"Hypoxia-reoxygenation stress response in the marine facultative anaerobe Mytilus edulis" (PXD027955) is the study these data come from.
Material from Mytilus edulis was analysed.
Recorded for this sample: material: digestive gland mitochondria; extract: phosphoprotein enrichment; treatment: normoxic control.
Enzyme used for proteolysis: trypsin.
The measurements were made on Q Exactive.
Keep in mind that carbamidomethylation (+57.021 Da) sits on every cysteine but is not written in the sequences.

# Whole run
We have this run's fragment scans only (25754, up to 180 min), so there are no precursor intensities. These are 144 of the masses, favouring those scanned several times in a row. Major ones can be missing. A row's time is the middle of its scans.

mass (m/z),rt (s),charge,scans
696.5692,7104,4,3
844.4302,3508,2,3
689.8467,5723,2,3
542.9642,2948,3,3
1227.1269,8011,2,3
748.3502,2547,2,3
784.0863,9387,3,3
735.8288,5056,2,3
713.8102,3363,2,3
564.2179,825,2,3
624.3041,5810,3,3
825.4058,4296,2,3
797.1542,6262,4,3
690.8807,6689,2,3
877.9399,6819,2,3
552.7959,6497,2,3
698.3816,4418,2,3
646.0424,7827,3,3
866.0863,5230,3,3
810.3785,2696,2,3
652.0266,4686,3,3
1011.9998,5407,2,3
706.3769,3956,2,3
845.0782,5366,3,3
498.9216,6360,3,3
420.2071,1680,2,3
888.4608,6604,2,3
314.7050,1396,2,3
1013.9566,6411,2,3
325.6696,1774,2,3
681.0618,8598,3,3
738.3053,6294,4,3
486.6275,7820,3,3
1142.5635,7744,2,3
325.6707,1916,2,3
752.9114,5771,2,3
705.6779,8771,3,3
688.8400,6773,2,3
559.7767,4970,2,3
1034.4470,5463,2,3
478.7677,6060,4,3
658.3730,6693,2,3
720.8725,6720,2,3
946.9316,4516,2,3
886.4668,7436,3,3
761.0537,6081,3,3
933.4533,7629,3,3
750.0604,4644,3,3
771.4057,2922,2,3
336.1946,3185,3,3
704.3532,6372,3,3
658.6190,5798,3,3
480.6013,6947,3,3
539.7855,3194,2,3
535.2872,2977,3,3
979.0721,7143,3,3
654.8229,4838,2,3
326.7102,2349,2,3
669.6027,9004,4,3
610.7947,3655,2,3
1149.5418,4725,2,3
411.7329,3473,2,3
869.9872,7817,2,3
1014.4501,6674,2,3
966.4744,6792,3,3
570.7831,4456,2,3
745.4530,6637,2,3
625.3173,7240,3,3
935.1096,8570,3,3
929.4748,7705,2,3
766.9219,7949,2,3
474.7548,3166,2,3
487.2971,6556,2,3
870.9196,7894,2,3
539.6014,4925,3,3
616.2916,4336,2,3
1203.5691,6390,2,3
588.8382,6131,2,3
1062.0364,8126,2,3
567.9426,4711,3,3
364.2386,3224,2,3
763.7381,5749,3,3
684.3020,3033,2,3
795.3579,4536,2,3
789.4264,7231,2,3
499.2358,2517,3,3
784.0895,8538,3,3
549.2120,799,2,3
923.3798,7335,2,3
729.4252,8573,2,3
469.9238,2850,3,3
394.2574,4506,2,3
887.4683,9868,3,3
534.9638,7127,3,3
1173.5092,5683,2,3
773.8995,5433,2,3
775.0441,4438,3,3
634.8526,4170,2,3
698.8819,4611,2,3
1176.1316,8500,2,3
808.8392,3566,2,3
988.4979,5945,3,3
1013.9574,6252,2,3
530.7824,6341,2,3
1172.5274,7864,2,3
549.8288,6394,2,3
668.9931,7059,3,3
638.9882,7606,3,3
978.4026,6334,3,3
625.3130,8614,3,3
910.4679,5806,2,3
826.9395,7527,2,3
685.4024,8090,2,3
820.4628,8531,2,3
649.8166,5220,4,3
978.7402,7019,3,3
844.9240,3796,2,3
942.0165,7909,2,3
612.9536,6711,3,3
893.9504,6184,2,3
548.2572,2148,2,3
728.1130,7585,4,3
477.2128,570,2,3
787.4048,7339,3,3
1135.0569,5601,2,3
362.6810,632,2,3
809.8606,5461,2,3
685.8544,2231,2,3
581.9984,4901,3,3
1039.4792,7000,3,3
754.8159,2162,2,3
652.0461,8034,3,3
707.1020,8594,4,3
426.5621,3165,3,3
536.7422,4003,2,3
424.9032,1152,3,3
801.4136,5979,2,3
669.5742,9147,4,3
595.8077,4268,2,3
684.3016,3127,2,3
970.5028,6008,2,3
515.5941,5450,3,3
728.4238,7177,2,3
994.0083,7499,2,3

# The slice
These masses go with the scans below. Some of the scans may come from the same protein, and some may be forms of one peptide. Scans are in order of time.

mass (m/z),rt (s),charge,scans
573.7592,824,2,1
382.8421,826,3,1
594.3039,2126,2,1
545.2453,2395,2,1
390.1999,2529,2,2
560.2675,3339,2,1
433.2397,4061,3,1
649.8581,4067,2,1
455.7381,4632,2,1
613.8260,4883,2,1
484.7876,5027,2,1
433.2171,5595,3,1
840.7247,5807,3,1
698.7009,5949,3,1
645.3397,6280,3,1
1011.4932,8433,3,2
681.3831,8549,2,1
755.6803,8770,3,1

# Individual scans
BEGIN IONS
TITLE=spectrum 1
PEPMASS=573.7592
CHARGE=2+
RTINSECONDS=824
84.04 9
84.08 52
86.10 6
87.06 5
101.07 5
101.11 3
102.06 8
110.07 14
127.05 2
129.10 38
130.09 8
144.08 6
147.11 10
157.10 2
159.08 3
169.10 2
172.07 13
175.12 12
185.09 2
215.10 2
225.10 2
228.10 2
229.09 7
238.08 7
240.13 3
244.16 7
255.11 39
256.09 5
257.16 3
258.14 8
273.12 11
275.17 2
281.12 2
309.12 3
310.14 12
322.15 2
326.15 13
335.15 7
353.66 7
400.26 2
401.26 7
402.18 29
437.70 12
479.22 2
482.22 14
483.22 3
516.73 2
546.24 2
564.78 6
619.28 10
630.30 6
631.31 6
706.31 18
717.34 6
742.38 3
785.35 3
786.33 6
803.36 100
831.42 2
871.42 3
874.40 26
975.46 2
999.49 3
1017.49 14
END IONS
Best match: NGTAPSHFCR
Confidence: secure, 99%
Matched peaks: 803.36 y6, 255.11 b3-H2O, 402.18 y6++, 874.40 y7, 706.31 y5, 110.07 immonium H, 482.22 y3, 326.15 b4-H2O, 172.07 b2, 175.12 y1, 437.70 y7++, 273.12 b3, 619.28 y4, 353.66 y5++, 335.15 y2, 144.08 a2, 786.33 y6-NH3, 87.06 a1, 256.09 b3-NH3, 159.08 GT internal, 785.35 y6-H2O, 157.10 PS-CO internal, 185.09 PS internal, 479.22 y8-H2O++, 225.10 SH internal, 322.15 PSH internal, 169.10 AP internal, 516.73 y9++

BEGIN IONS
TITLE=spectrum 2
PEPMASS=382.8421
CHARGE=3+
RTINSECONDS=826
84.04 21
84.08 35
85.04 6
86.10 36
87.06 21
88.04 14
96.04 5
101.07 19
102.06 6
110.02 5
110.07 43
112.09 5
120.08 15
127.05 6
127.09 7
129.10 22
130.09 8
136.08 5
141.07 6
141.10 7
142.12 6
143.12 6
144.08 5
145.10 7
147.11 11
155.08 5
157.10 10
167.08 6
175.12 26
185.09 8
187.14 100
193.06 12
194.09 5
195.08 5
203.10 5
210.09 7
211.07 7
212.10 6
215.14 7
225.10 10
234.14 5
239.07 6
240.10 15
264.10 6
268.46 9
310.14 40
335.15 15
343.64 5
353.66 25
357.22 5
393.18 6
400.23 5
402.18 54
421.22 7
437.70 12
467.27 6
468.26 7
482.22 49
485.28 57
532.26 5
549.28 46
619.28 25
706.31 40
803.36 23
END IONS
Same neutral mass as scan 1, at another charge and at about the same time. Shared peaks include scan 1's y2, y3, y4, y5, y5++, y6, y6++ and y7++.
Best match: NGTAPSHFCR
Confidence: secure, 99%
Matched peaks: 402.18 y6++, 482.22 y3, 110.07 immonium H, 310.14 y4++, 706.31 y5, 175.12 y1, 619.28 y4, 353.66 y5++, 803.36 y6, 87.06 a1, 335.15 y2, 120.08 immonium F, 437.70 y7++, 393.18 y6-H2O++, 112.09 immonium R-NH3, 144.08 a2

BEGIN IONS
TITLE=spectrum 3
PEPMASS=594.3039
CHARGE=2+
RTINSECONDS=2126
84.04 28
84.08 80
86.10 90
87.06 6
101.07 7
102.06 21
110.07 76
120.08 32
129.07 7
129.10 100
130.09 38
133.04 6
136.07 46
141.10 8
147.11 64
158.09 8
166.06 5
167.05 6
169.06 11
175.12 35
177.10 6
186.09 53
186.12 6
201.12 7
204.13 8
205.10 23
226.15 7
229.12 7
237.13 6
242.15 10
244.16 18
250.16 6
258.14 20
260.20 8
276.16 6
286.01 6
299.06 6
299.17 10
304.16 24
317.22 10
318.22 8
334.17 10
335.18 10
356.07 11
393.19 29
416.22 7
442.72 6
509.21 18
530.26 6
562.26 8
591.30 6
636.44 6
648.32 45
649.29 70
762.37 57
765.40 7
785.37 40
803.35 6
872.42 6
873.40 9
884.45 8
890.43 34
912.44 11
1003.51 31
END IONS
Best match: FGVVHGSVEEK
Confidence: secure, 99%
Matched peaks: 129.10 y1-H2O, 84.08 immonium K-NH3, 110.07 immonium H, 147.11 y1, 648.32 y6, 785.37 y7, 130.09 y1-NH3, 120.08 immonium F, 393.19 y7++, 84.04 immonium E-H2O, 304.16 b3, 205.10 b2, 102.06 immonium E, 258.14 y2-H2O, 912.44 b9, 884.45 y8, 765.40 b8-H2O, 276.16 y2, 442.72 y8++, 177.10 a2, 591.30 y5

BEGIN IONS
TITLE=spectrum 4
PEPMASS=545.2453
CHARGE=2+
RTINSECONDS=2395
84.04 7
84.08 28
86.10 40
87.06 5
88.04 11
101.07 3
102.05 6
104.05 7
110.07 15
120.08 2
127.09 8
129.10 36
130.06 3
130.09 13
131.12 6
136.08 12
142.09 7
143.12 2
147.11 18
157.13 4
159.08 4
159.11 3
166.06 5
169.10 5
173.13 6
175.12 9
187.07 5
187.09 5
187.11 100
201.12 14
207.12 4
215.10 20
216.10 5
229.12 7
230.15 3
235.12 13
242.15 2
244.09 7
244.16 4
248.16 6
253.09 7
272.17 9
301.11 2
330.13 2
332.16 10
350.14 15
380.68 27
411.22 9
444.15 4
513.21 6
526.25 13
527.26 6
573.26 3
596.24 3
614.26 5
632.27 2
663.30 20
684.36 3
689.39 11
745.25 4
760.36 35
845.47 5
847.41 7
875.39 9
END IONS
Best match: DVDPHDYTK
Confidence: secure, 99%
Matched peaks: 187.11 a2, 129.10 y1-H2O, 760.36 y6, 84.08 immonium K-NH3, 380.68 y6++, 663.30 y5, 215.10 b2, 147.11 y1, 350.14 DPH internal, 110.07 immonium H, 130.09 y1-NH3, 235.12 PH internal, 526.25 y4, 136.08 immonium Y, 88.04 a1, 332.16 y5++, 411.22 y3, 875.39 y7, 253.09 HD internal, 513.21 PHDY internal, 248.16 y2, 614.26 PHDYT internal, 207.12 PH-CO internal, 230.15 y2-H2O, 330.13 b3

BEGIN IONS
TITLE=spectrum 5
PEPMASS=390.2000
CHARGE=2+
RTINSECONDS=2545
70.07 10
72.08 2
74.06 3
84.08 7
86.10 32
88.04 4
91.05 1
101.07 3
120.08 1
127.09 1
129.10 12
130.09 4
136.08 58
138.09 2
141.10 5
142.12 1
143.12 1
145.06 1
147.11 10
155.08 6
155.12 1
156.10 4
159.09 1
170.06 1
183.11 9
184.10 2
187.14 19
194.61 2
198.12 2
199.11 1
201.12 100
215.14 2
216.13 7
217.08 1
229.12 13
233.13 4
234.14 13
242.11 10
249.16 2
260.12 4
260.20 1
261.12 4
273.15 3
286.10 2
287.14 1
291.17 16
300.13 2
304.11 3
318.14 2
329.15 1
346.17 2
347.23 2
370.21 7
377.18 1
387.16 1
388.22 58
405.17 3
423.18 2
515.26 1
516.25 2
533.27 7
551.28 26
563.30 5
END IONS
Best match: DLYPGSK
Confidence: secure, 98%
Matched peaks: 201.12 a2, 136.08 immonium Y, 388.22 y4, 86.10 immonium L/I, 551.28 y5, 291.17 y3, 229.12 b2, 234.14 y2, 129.10 y1-H2O, 70.07 immonium P, 147.11 y1, 242.11 PGS internal, 370.21 y4-H2O, 533.27 y5-H2O, 84.08 immonium K-NH3, 216.13 y2-H2O, 155.08 PG internal, 130.09 y1-NH3, 88.04 a1, 233.13 YP-CO internal, 261.12 YP internal, 405.17 YPGS internal, 273.15 y3-H2O, 194.61 y4++, 318.14 YPG internal, 127.09 PG-CO internal, 145.06 GS internal

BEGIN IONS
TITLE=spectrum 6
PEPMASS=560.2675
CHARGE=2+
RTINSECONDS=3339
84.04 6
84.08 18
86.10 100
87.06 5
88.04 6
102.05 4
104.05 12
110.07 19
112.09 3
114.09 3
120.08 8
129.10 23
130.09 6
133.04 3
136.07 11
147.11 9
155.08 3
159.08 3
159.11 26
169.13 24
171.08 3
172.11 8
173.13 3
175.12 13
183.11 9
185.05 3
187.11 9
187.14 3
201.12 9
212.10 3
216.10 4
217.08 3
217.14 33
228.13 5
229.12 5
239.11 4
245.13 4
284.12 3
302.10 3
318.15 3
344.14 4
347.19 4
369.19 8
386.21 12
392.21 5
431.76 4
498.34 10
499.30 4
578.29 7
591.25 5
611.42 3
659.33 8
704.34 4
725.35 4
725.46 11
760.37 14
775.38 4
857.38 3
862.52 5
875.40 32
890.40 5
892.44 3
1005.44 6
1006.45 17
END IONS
Best match: IMDTCLPNR
Confidence: secure, 99%
Matched peaks: 86.10 immonium L/I, 217.14 a2, 875.40 y7, 1006.45 y8, 760.37 y6, 175.12 y1, 104.05 immonium M, 386.21 y3, 369.19 y3-NH3, 659.33 y5, 88.04 immonium D, 87.06 immonium N, 245.13 b2, 499.30 y4, 217.08 DT internal, 212.10 PN internal, 857.38 y7-H2O, 133.04 immonium C(cam), 112.09 immonium R-NH3

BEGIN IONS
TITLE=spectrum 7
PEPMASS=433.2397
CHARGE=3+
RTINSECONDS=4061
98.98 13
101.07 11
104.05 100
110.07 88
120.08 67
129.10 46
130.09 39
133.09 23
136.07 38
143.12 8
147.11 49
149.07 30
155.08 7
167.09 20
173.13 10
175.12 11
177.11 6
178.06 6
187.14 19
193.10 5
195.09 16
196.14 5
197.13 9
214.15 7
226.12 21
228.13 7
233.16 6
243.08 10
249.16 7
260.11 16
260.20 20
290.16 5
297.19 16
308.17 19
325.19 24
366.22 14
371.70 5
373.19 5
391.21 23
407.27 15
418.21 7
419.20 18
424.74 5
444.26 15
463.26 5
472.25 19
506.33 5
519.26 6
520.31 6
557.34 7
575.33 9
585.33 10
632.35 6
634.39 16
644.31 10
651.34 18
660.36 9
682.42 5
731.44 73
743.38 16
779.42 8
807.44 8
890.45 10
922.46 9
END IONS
Best match: MQLGHPGAVFLK
Confidence: secure, 99%
Matched peaks: 104.05 immonium M, 110.07 immonium H, 731.44 y7, 120.08 immonium F, 147.11 y1, 129.10 y1-H2O, 130.09 y1-NH3, 325.19 PGAV internal, 226.12 PGA internal, 167.09 GH-CO internal, 260.20 y2, 472.25 PGAVF internal, 308.17 LGH internal, 260.11 b2, 195.09 GH internal, 634.39 y6, 407.27 y3, 366.22 y7++, 101.07 immonium Q, 585.33 PGAVFL internal, 243.08 b2-NH3, 575.33 y11-NH3++, 155.08 PG internal, 228.13 GAV internal, 373.19 b3, 463.26 y9++, 506.33 y4

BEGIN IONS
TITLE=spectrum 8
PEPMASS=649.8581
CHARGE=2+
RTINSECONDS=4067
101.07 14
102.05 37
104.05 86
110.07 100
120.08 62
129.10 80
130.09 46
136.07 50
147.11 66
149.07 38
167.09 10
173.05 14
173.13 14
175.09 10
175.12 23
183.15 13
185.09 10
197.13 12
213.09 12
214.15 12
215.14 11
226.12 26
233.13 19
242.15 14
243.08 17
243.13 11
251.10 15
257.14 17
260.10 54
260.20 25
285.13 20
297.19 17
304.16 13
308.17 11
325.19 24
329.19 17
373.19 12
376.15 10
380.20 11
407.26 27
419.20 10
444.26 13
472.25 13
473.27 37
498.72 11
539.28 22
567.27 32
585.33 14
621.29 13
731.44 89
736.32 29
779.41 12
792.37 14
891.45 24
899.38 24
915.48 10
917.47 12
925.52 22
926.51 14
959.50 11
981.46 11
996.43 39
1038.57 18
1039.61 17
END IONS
Best match: MQLGHPGAVFLK as its M+1 isotope
Confidence: secure, 99%
Matched peaks: 110.07 immonium H, 731.44 y7, 104.05 immonium M, 129.10 y1-H2O, 147.11 y1, 120.08 immonium F, 260.10 b2, 130.09 y1-NH3, 567.27 b5, 407.26 y3, 226.12 PGA internal, 260.20 y2, 891.45 b9, 325.19 PGAV internal, 925.52 y9, 243.08 b2-NH3, 242.15 QL internal, 585.33 PGAVFL internal, 792.37 b8, 101.07 immonium Q, 472.25 PGAVF internal, 214.15 QL-CO internal, 373.19 b3, 308.17 LGH internal

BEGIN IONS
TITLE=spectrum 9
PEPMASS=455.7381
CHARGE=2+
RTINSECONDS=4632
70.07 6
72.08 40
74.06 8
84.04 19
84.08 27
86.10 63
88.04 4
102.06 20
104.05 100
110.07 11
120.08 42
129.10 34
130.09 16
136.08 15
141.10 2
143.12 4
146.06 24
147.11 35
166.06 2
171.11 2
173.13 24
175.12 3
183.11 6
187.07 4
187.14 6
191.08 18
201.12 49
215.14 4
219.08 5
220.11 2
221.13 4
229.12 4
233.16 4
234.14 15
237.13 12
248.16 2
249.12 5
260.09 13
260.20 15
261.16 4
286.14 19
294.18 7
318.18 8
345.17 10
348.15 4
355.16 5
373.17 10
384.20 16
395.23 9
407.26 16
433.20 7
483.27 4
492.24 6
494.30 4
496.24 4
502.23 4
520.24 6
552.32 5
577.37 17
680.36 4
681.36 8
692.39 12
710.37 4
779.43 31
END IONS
Best match: MSDGLFLK
Confidence: secure, 99%
Matched peaks: 104.05 immonium M, 86.10 immonium L/I, 120.08 immonium F, 147.11 y1, 129.10 y1-H2O, 779.43 y7, 84.08 immonium K-NH3, 286.14 DGL internal, 191.08 a2, 577.37 y5, 130.09 y1-NH3, 407.26 y3, 260.20 y2, 260.09 SDG internal, 692.39 y6, 373.17 SDGL internal, 318.18 GLF internal, 433.20 DGLF internal, 219.08 b2, 233.16 LF-CO internal, 88.04 immonium D, 143.12 GL-CO internal, 261.16 LF internal, 171.11 GL internal
Probably co-isolated: VHFVAEGEVTFK, charge 3, m/z 454.91; its peaks: 237.13 b2, 294.18 y2, 384.20 b3, 395.23 y3, 483.27 b4, 494.30 y4, 680.36 y6

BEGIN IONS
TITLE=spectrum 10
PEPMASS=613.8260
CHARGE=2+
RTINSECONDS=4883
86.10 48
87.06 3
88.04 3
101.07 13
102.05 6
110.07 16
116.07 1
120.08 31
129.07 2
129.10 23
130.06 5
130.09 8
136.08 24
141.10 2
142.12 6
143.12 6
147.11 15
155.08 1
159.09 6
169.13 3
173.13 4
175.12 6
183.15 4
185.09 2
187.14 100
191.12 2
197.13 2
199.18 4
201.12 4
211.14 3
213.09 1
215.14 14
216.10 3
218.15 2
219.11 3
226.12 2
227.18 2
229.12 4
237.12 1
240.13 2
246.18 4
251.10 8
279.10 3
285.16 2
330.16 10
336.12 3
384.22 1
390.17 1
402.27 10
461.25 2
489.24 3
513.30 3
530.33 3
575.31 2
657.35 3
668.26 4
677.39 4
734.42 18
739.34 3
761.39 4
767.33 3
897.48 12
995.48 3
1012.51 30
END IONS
Best match: TIDYGFQGVVK
Confidence: secure, 99%
Matched peaks: 187.14 a2, 86.10 immonium L/I, 120.08 immonium F, 1012.51 y9, 136.08 immonium Y, 129.10 y1-H2O, 734.42 y7, 147.11 y1, 215.14 b2, 101.07 immonium Q, 897.48 y8, 402.27 y4, 330.16 b3, 251.10 DY-CO internal, 130.09 y1-NH3, 246.18 y2, 201.12 ID-CO internal, 229.12 ID internal, 677.39 y6, 336.12 DYG internal, 995.48 y9-NH3, 530.33 y5, 513.30 y5-NH3, 279.10 DY internal, 88.04 immonium D, 197.13 b2-H2O, 285.16 QGV internal, 384.22 QGVV internal

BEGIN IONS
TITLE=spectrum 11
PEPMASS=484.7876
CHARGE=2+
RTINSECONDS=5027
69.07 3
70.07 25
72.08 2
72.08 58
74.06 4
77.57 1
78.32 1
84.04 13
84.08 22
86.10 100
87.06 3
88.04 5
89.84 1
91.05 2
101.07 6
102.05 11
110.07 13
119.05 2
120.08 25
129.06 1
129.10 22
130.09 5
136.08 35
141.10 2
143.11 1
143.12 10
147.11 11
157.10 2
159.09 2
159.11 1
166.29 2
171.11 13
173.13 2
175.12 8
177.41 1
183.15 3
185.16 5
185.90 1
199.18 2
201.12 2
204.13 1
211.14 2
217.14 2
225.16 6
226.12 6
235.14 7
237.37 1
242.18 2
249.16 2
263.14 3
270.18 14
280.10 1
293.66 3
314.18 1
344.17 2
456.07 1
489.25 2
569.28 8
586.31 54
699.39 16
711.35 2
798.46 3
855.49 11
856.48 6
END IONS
Best match: IGVIPQWR
Confidence: secure, 99%
Matched peaks: 86.10 immonium L/I, 72.08 immonium V, 586.31 y4, 70.07 immonium P, 129.10 GV-CO internal, 699.39 y5, 270.18 b3, 84.04 immonium Q-NH3, 171.11 b2, 855.49 y7, 143.12 a2, 569.28 y4-NH3, 175.12 y1, 101.07 immonium Q, 226.12 PQ internal, 183.15 IP-CO internal, 798.46 y6, 293.66 y4++, 157.10 GV internal, 344.17 y2-NH3, 242.18 a3, 211.14 IP internal, 159.09 immonium W, 489.25 y3

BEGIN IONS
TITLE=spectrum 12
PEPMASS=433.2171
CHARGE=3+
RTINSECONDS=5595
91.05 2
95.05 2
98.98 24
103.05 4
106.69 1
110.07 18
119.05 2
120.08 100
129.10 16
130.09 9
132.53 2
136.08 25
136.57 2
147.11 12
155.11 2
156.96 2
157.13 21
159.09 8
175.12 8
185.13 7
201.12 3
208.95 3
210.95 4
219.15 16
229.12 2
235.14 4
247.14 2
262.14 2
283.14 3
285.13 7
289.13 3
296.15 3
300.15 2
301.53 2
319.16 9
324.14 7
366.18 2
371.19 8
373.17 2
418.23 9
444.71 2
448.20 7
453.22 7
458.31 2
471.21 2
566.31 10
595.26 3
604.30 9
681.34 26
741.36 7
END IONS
Best match: FVYFHWVGDK
Confidence: secure, 99%
Matched peaks: 120.08 immonium F, 136.08 immonium Y, 110.07 immonium H, 219.15 a2, 129.10 y1-H2O, 147.11 y1, 604.30 y5, 418.23 y4, 130.09 y1-NH3, 319.16 y3, 371.19 y6++, 159.09 immonium W, 448.20 YFH internal, 741.36 y6, 324.14 HW internal, 285.13 FH internal, 296.15 HW-CO internal, 471.21 FHW internal, 444.71 y7++, 262.14 y2, 247.14 b2

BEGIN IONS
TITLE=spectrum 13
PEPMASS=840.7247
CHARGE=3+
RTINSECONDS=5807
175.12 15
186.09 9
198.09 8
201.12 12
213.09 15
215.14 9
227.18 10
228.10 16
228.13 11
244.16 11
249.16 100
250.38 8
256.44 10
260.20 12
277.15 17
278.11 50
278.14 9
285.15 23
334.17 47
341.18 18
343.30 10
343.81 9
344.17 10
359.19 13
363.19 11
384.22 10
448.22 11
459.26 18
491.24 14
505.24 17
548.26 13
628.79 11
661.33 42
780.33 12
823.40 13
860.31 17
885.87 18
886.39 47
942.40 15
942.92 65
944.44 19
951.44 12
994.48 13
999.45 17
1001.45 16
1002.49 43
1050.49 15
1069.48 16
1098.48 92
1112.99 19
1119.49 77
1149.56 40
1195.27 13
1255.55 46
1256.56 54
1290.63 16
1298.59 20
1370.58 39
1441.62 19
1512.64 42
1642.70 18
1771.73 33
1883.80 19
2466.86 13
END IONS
Best match: YIGSTLIEEAADGESYRDGQSEK as its M+2 isotope
Confidence: secure, 99%
Matched peaks: 249.16 a2, 1256.56 y11 13C, 334.17 b3, 1255.55 y11, 1512.64 y14, 1370.58 y12, 1883.80 y17, 1112.99 b21-H2O++, 1441.62 y13, 885.87 y16++, 277.15 b2, 1069.48 y9, 942.40 y17++, 491.24 y4, 548.26 y5, 359.19 IGST internal, 363.19 y3

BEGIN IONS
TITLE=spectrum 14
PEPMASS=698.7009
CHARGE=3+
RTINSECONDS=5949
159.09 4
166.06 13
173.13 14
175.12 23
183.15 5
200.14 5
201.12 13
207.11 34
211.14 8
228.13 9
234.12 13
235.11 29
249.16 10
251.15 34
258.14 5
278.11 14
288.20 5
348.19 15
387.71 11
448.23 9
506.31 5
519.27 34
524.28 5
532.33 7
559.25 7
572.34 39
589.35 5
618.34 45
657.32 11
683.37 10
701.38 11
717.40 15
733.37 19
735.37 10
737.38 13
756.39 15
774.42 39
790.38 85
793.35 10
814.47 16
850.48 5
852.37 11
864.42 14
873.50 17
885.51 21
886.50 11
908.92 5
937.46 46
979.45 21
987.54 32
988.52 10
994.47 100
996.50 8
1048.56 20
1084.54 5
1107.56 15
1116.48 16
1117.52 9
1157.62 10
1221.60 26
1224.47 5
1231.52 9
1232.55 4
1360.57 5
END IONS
Best match: IHPLAGQGVNLGFGDVACLR
Confidence: secure, 99%
Matched peaks: 994.47 y9, 790.38 y7, 937.46 y8, 618.34 y5, 774.42 b8, 251.15 b2, 519.27 y4, 987.54 b10, 1221.60 y11, 175.12 y1, 733.37 y6, 873.50 b9, 1107.56 y10, 717.40 b7, 387.71 b8++, 1157.62 b12, 448.23 y3, 228.13 NL internal, 211.14 PL internal, 532.33 b5, 200.14 NL-CO internal, 589.35 b6, 524.28 PLAGQG internal, 288.20 y2, 183.15 PL-CO internal
Probably co-isolated: SFLYAIEPSLQK, charge 2, m/z 698.38; its peaks: 235.11 b2, 348.19 b3, 572.34 y5, 701.38 y6, 814.47 y7, 885.51 y8, 1048.56 y9

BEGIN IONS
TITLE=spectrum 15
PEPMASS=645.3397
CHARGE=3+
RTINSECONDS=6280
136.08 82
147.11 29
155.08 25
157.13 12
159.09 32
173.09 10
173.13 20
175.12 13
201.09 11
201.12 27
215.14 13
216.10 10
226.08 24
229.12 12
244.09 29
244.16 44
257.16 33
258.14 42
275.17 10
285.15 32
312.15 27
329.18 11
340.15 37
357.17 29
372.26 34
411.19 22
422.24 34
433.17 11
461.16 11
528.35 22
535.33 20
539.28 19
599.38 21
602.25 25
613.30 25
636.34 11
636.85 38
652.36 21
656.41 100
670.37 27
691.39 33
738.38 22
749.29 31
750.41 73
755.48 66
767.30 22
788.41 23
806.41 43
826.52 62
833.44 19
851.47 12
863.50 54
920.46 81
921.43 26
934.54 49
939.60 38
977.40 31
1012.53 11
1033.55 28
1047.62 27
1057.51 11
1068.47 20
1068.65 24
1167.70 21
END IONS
Best match: EALKDLPVFNTWKEDK as its M+1 isotope
Confidence: uncertain, 50%
Lower-ranked matches: EALKDLPVFN(deam)TWKEDK (outside chance, 5%)
Matched peaks, assuming the first: 920.46 y7, 750.41 b7-NH3, 806.41 y6, 159.09 immonium W, 147.11 y1, 670.37 b6, 652.36 b6-H2O, 539.28 b5-H2O, 201.09 b2, 173.09 a2

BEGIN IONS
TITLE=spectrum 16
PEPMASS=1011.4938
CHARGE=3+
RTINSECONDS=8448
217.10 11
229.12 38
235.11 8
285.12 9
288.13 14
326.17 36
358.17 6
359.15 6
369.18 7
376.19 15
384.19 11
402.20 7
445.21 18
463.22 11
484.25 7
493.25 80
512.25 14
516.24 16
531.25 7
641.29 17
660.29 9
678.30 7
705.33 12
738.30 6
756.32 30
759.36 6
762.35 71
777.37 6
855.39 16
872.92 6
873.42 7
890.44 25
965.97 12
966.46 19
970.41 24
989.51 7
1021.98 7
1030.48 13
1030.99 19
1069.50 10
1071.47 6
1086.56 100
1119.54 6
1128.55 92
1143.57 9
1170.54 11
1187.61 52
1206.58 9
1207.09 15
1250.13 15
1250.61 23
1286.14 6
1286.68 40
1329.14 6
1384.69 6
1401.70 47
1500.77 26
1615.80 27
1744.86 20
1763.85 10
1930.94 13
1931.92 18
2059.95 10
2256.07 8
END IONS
Best match: DIFSASGVPVEWEDVDVTPVKGPDGNFR
Confidence: secure, 99%
Matched peaks: 1086.56 y10, 1128.55 y20++, 493.25 y4, 762.35 y7, 1187.61 y11, 1401.70 y13, 1286.68 y12, 229.12 b2, 326.17 PVE internal, 756.32 PVEWED internal, 1615.80 y15, 1500.77 y14, 890.44 y8, 1744.86 y16, 1030.99 y18++ 13C, 966.46 y17++ 13C, 445.21 b4-H2O, 641.29 PVEWE internal, 516.24 b5-H2O, 1207.09 y22++ 13C, 376.19 b3, 512.25 PVEW internal, 1930.94 y17, 1030.48 y18++, 705.33 y6, 965.97 y17++, 217.10 FS-H2O internal, 463.22 b4, 2059.95 y18, 1206.58 y22++, 660.29 b7-H2O, 235.11 FS internal, 2256.07 y20, 873.42 y8-NH3, 1021.98 y18-NH3++, 989.51 y9, 678.30 b7, 759.36 b8-H2O, 1329.14 y25++, 1384.69 y13-NH3, 1119.54 y20-H2O++, 872.92 y16++, 777.37 b8, 358.17 b3-H2O

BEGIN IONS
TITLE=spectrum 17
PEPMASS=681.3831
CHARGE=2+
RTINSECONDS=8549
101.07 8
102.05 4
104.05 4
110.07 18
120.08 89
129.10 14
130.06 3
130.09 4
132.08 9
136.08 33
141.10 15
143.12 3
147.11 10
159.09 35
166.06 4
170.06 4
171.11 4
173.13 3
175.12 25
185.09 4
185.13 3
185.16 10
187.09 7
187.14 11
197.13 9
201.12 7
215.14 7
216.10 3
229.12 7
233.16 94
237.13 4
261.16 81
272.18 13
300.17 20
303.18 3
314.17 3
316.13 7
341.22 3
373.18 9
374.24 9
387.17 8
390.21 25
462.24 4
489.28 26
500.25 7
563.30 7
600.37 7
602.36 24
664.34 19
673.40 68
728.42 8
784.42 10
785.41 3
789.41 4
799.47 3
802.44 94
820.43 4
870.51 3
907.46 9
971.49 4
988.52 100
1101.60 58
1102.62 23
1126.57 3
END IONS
Best match: FLLWEALVSQR
Confidence: secure, 99%
Matched peaks: 988.52 y8, 802.44 y7, 233.16 a2, 120.08 immonium F, 261.16 b2, 673.40 y6, 1101.60 y9, 159.09 immonium W, 489.28 y4, 390.21 y3, 175.12 y1, 602.36 y5, 300.17 LW internal, 272.18 LW-CO internal, 784.42 y7-H2O, 374.24 b3, 373.18 y3-NH3, 387.17 WEA internal, 101.07 immonium Q, 500.25 LWEA internal, 316.13 WE internal, 971.49 y8-NH3, 102.05 immonium E, 314.17 EAL internal, 785.41 y7-NH3, 303.18 y2, 185.13 AL internal, 216.10 SQ internal

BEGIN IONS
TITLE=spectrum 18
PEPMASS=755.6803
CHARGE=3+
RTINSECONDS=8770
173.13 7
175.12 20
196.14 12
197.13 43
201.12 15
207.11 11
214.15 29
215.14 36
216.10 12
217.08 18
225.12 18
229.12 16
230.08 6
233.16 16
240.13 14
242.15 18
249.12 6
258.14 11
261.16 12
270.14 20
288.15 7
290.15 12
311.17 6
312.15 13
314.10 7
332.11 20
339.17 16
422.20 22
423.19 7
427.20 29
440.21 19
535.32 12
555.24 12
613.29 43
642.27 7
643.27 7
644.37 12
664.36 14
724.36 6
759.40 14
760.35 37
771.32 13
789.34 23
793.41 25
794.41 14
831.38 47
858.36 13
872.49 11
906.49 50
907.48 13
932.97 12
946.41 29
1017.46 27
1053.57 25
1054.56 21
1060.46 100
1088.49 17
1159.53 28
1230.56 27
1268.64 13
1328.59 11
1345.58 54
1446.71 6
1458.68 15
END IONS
Best match: QLSEDSFIDAVNDAFWHDR
Confidence: secure, 99%
Matched peaks: 1060.46 y8, 1345.58 y11, 831.38 y6, 613.29 y4, 760.35 y5, 214.15 a2, 946.41 y7, 427.20 y3, 1159.53 y9, 1230.56 y10, 789.34 b7-H2O, 332.11 SED internal, 175.12 y1, 440.21 b4-H2O, 225.12 b2-NH3, 217.08 SE internal, 242.15 b2, 1088.49 b10-H2O, 229.12 ID internal, 233.16 FI-CO internal, 201.12 LS internal, 1458.68 y12, 312.15 b3-NH3, 261.16 FI internal, 555.24 b5-H2O, 290.15 y2, 314.10 SED-H2O internal, 173.13 LS-CO internal, 642.27 b6-H2O, 311.17 b3-H2O, 230.08 ND internal

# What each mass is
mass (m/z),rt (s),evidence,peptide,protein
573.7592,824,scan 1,NGTAPSHFCR,Small ribosomal subunit protein eS19 (A0A8S3T4R2)
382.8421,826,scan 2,NGTAPSHFCR,Small ribosomal subunit protein eS19 (A0A8S3T4R2)
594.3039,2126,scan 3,FGVVHGSVEEK,Coactosin-like protein (A0A8S3SND5)
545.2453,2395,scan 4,DVDPHDYTK,Small ribosomal subunit protein eS19 (A0A8S3T4R2)
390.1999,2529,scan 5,DLYPGSK,COI
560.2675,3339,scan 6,IMDTCLPNR,Large ribosomal subunit protein uL3m (A0A8S3V8X9)
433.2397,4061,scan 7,MQLGHPGAVFLK,COI
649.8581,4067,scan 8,MQLGHPGAVFLK as its M+1 isotope,COI
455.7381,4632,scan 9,MSDGLFLK,isocitrate dehydrogenase (NAD(+)) (A0A8S3TZL8)
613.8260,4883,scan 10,TIDYGFQGVVK,Large ribosomal subunit protein uL3m (A0A8S3V8X9)
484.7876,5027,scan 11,IGVIPQWR,Large ribosomal subunit protein uL3m (A0A8S3V8X9)
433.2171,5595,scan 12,FVYFHWVGDK,Coactosin-like protein (A0A8S3SND5)
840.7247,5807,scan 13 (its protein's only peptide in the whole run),YIGSTLIEEAADGESYRDGQSEK as its M+2 isotope,LDLRAP1 (A0A8S3UGE0) (rests on one peptide)
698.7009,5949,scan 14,IHPLAGQGVNLGFGDVACLR,"Ubiquinone biosynthesis monooxygenase COQ6, mitochondrial (A0A8S3PNP3)"
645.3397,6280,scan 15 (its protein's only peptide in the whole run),EALKDLPVFNTWKEDK as its M+1 isotope (uncertain),"KDM8 (A0A8S3V204), if the peptide is right (rests on one peptide)"
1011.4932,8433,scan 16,DIFSASGVPVEWEDVDVTPVKGPDGNFR,isocitrate dehydrogenase (NAD(+)) (A0A8S3TZL8)
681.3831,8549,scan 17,FLLWEALVSQR,COI
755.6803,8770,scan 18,QLSEDSFIDAVNDAFWHDR,"Ubiquinone biosynthesis monooxygenase COQ6, mitochondrial (A0A8S3PNP3)"

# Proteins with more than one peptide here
- Scans 1, 2 and 4: 2 peptides of Small ribosomal subunit protein eS19 (MEDL_41839, A0A8S3T4R2). These scans cover residues 49-57 and 126-135 of its 191 residues.
- Scans 3 and 12: 2 peptides of Coactosin-like protein (MEDL_36084, A0A8S3SND5). These scans cover residues 82-91 and 100-110 of its 1191 residues.
- Scans 5, 7, 8 and 17: 3 peptides of Cytochrome c oxidase subunit 1 (COI, P41774). These scans cover residues 56-67, 488-498 and 517-523 of its 551 residues.
- Scans 6, 10 and 11: 3 peptides of Large ribosomal subunit protein uL3m (MEDL_61899, A0A8S3V8X9). These scans cover residues 107-114, 223-233 and 313-321 of its 369 residues.
- Scans 9 and 16: 2 peptides of isocitrate dehydrogenase (NAD(+)) (MEDL_51462, A0A8S3TZL8). These scans cover residues 53-80 and 208-215 of its 287 residues.
- Scans 14 and 18: 2 peptides of Ubiquinone biosynthesis monooxygenase COQ6, mitochondrial (MEDL_843, A0A8S3PNP3). These scans cover residues 289-307 and 378-397 of its 475 residues.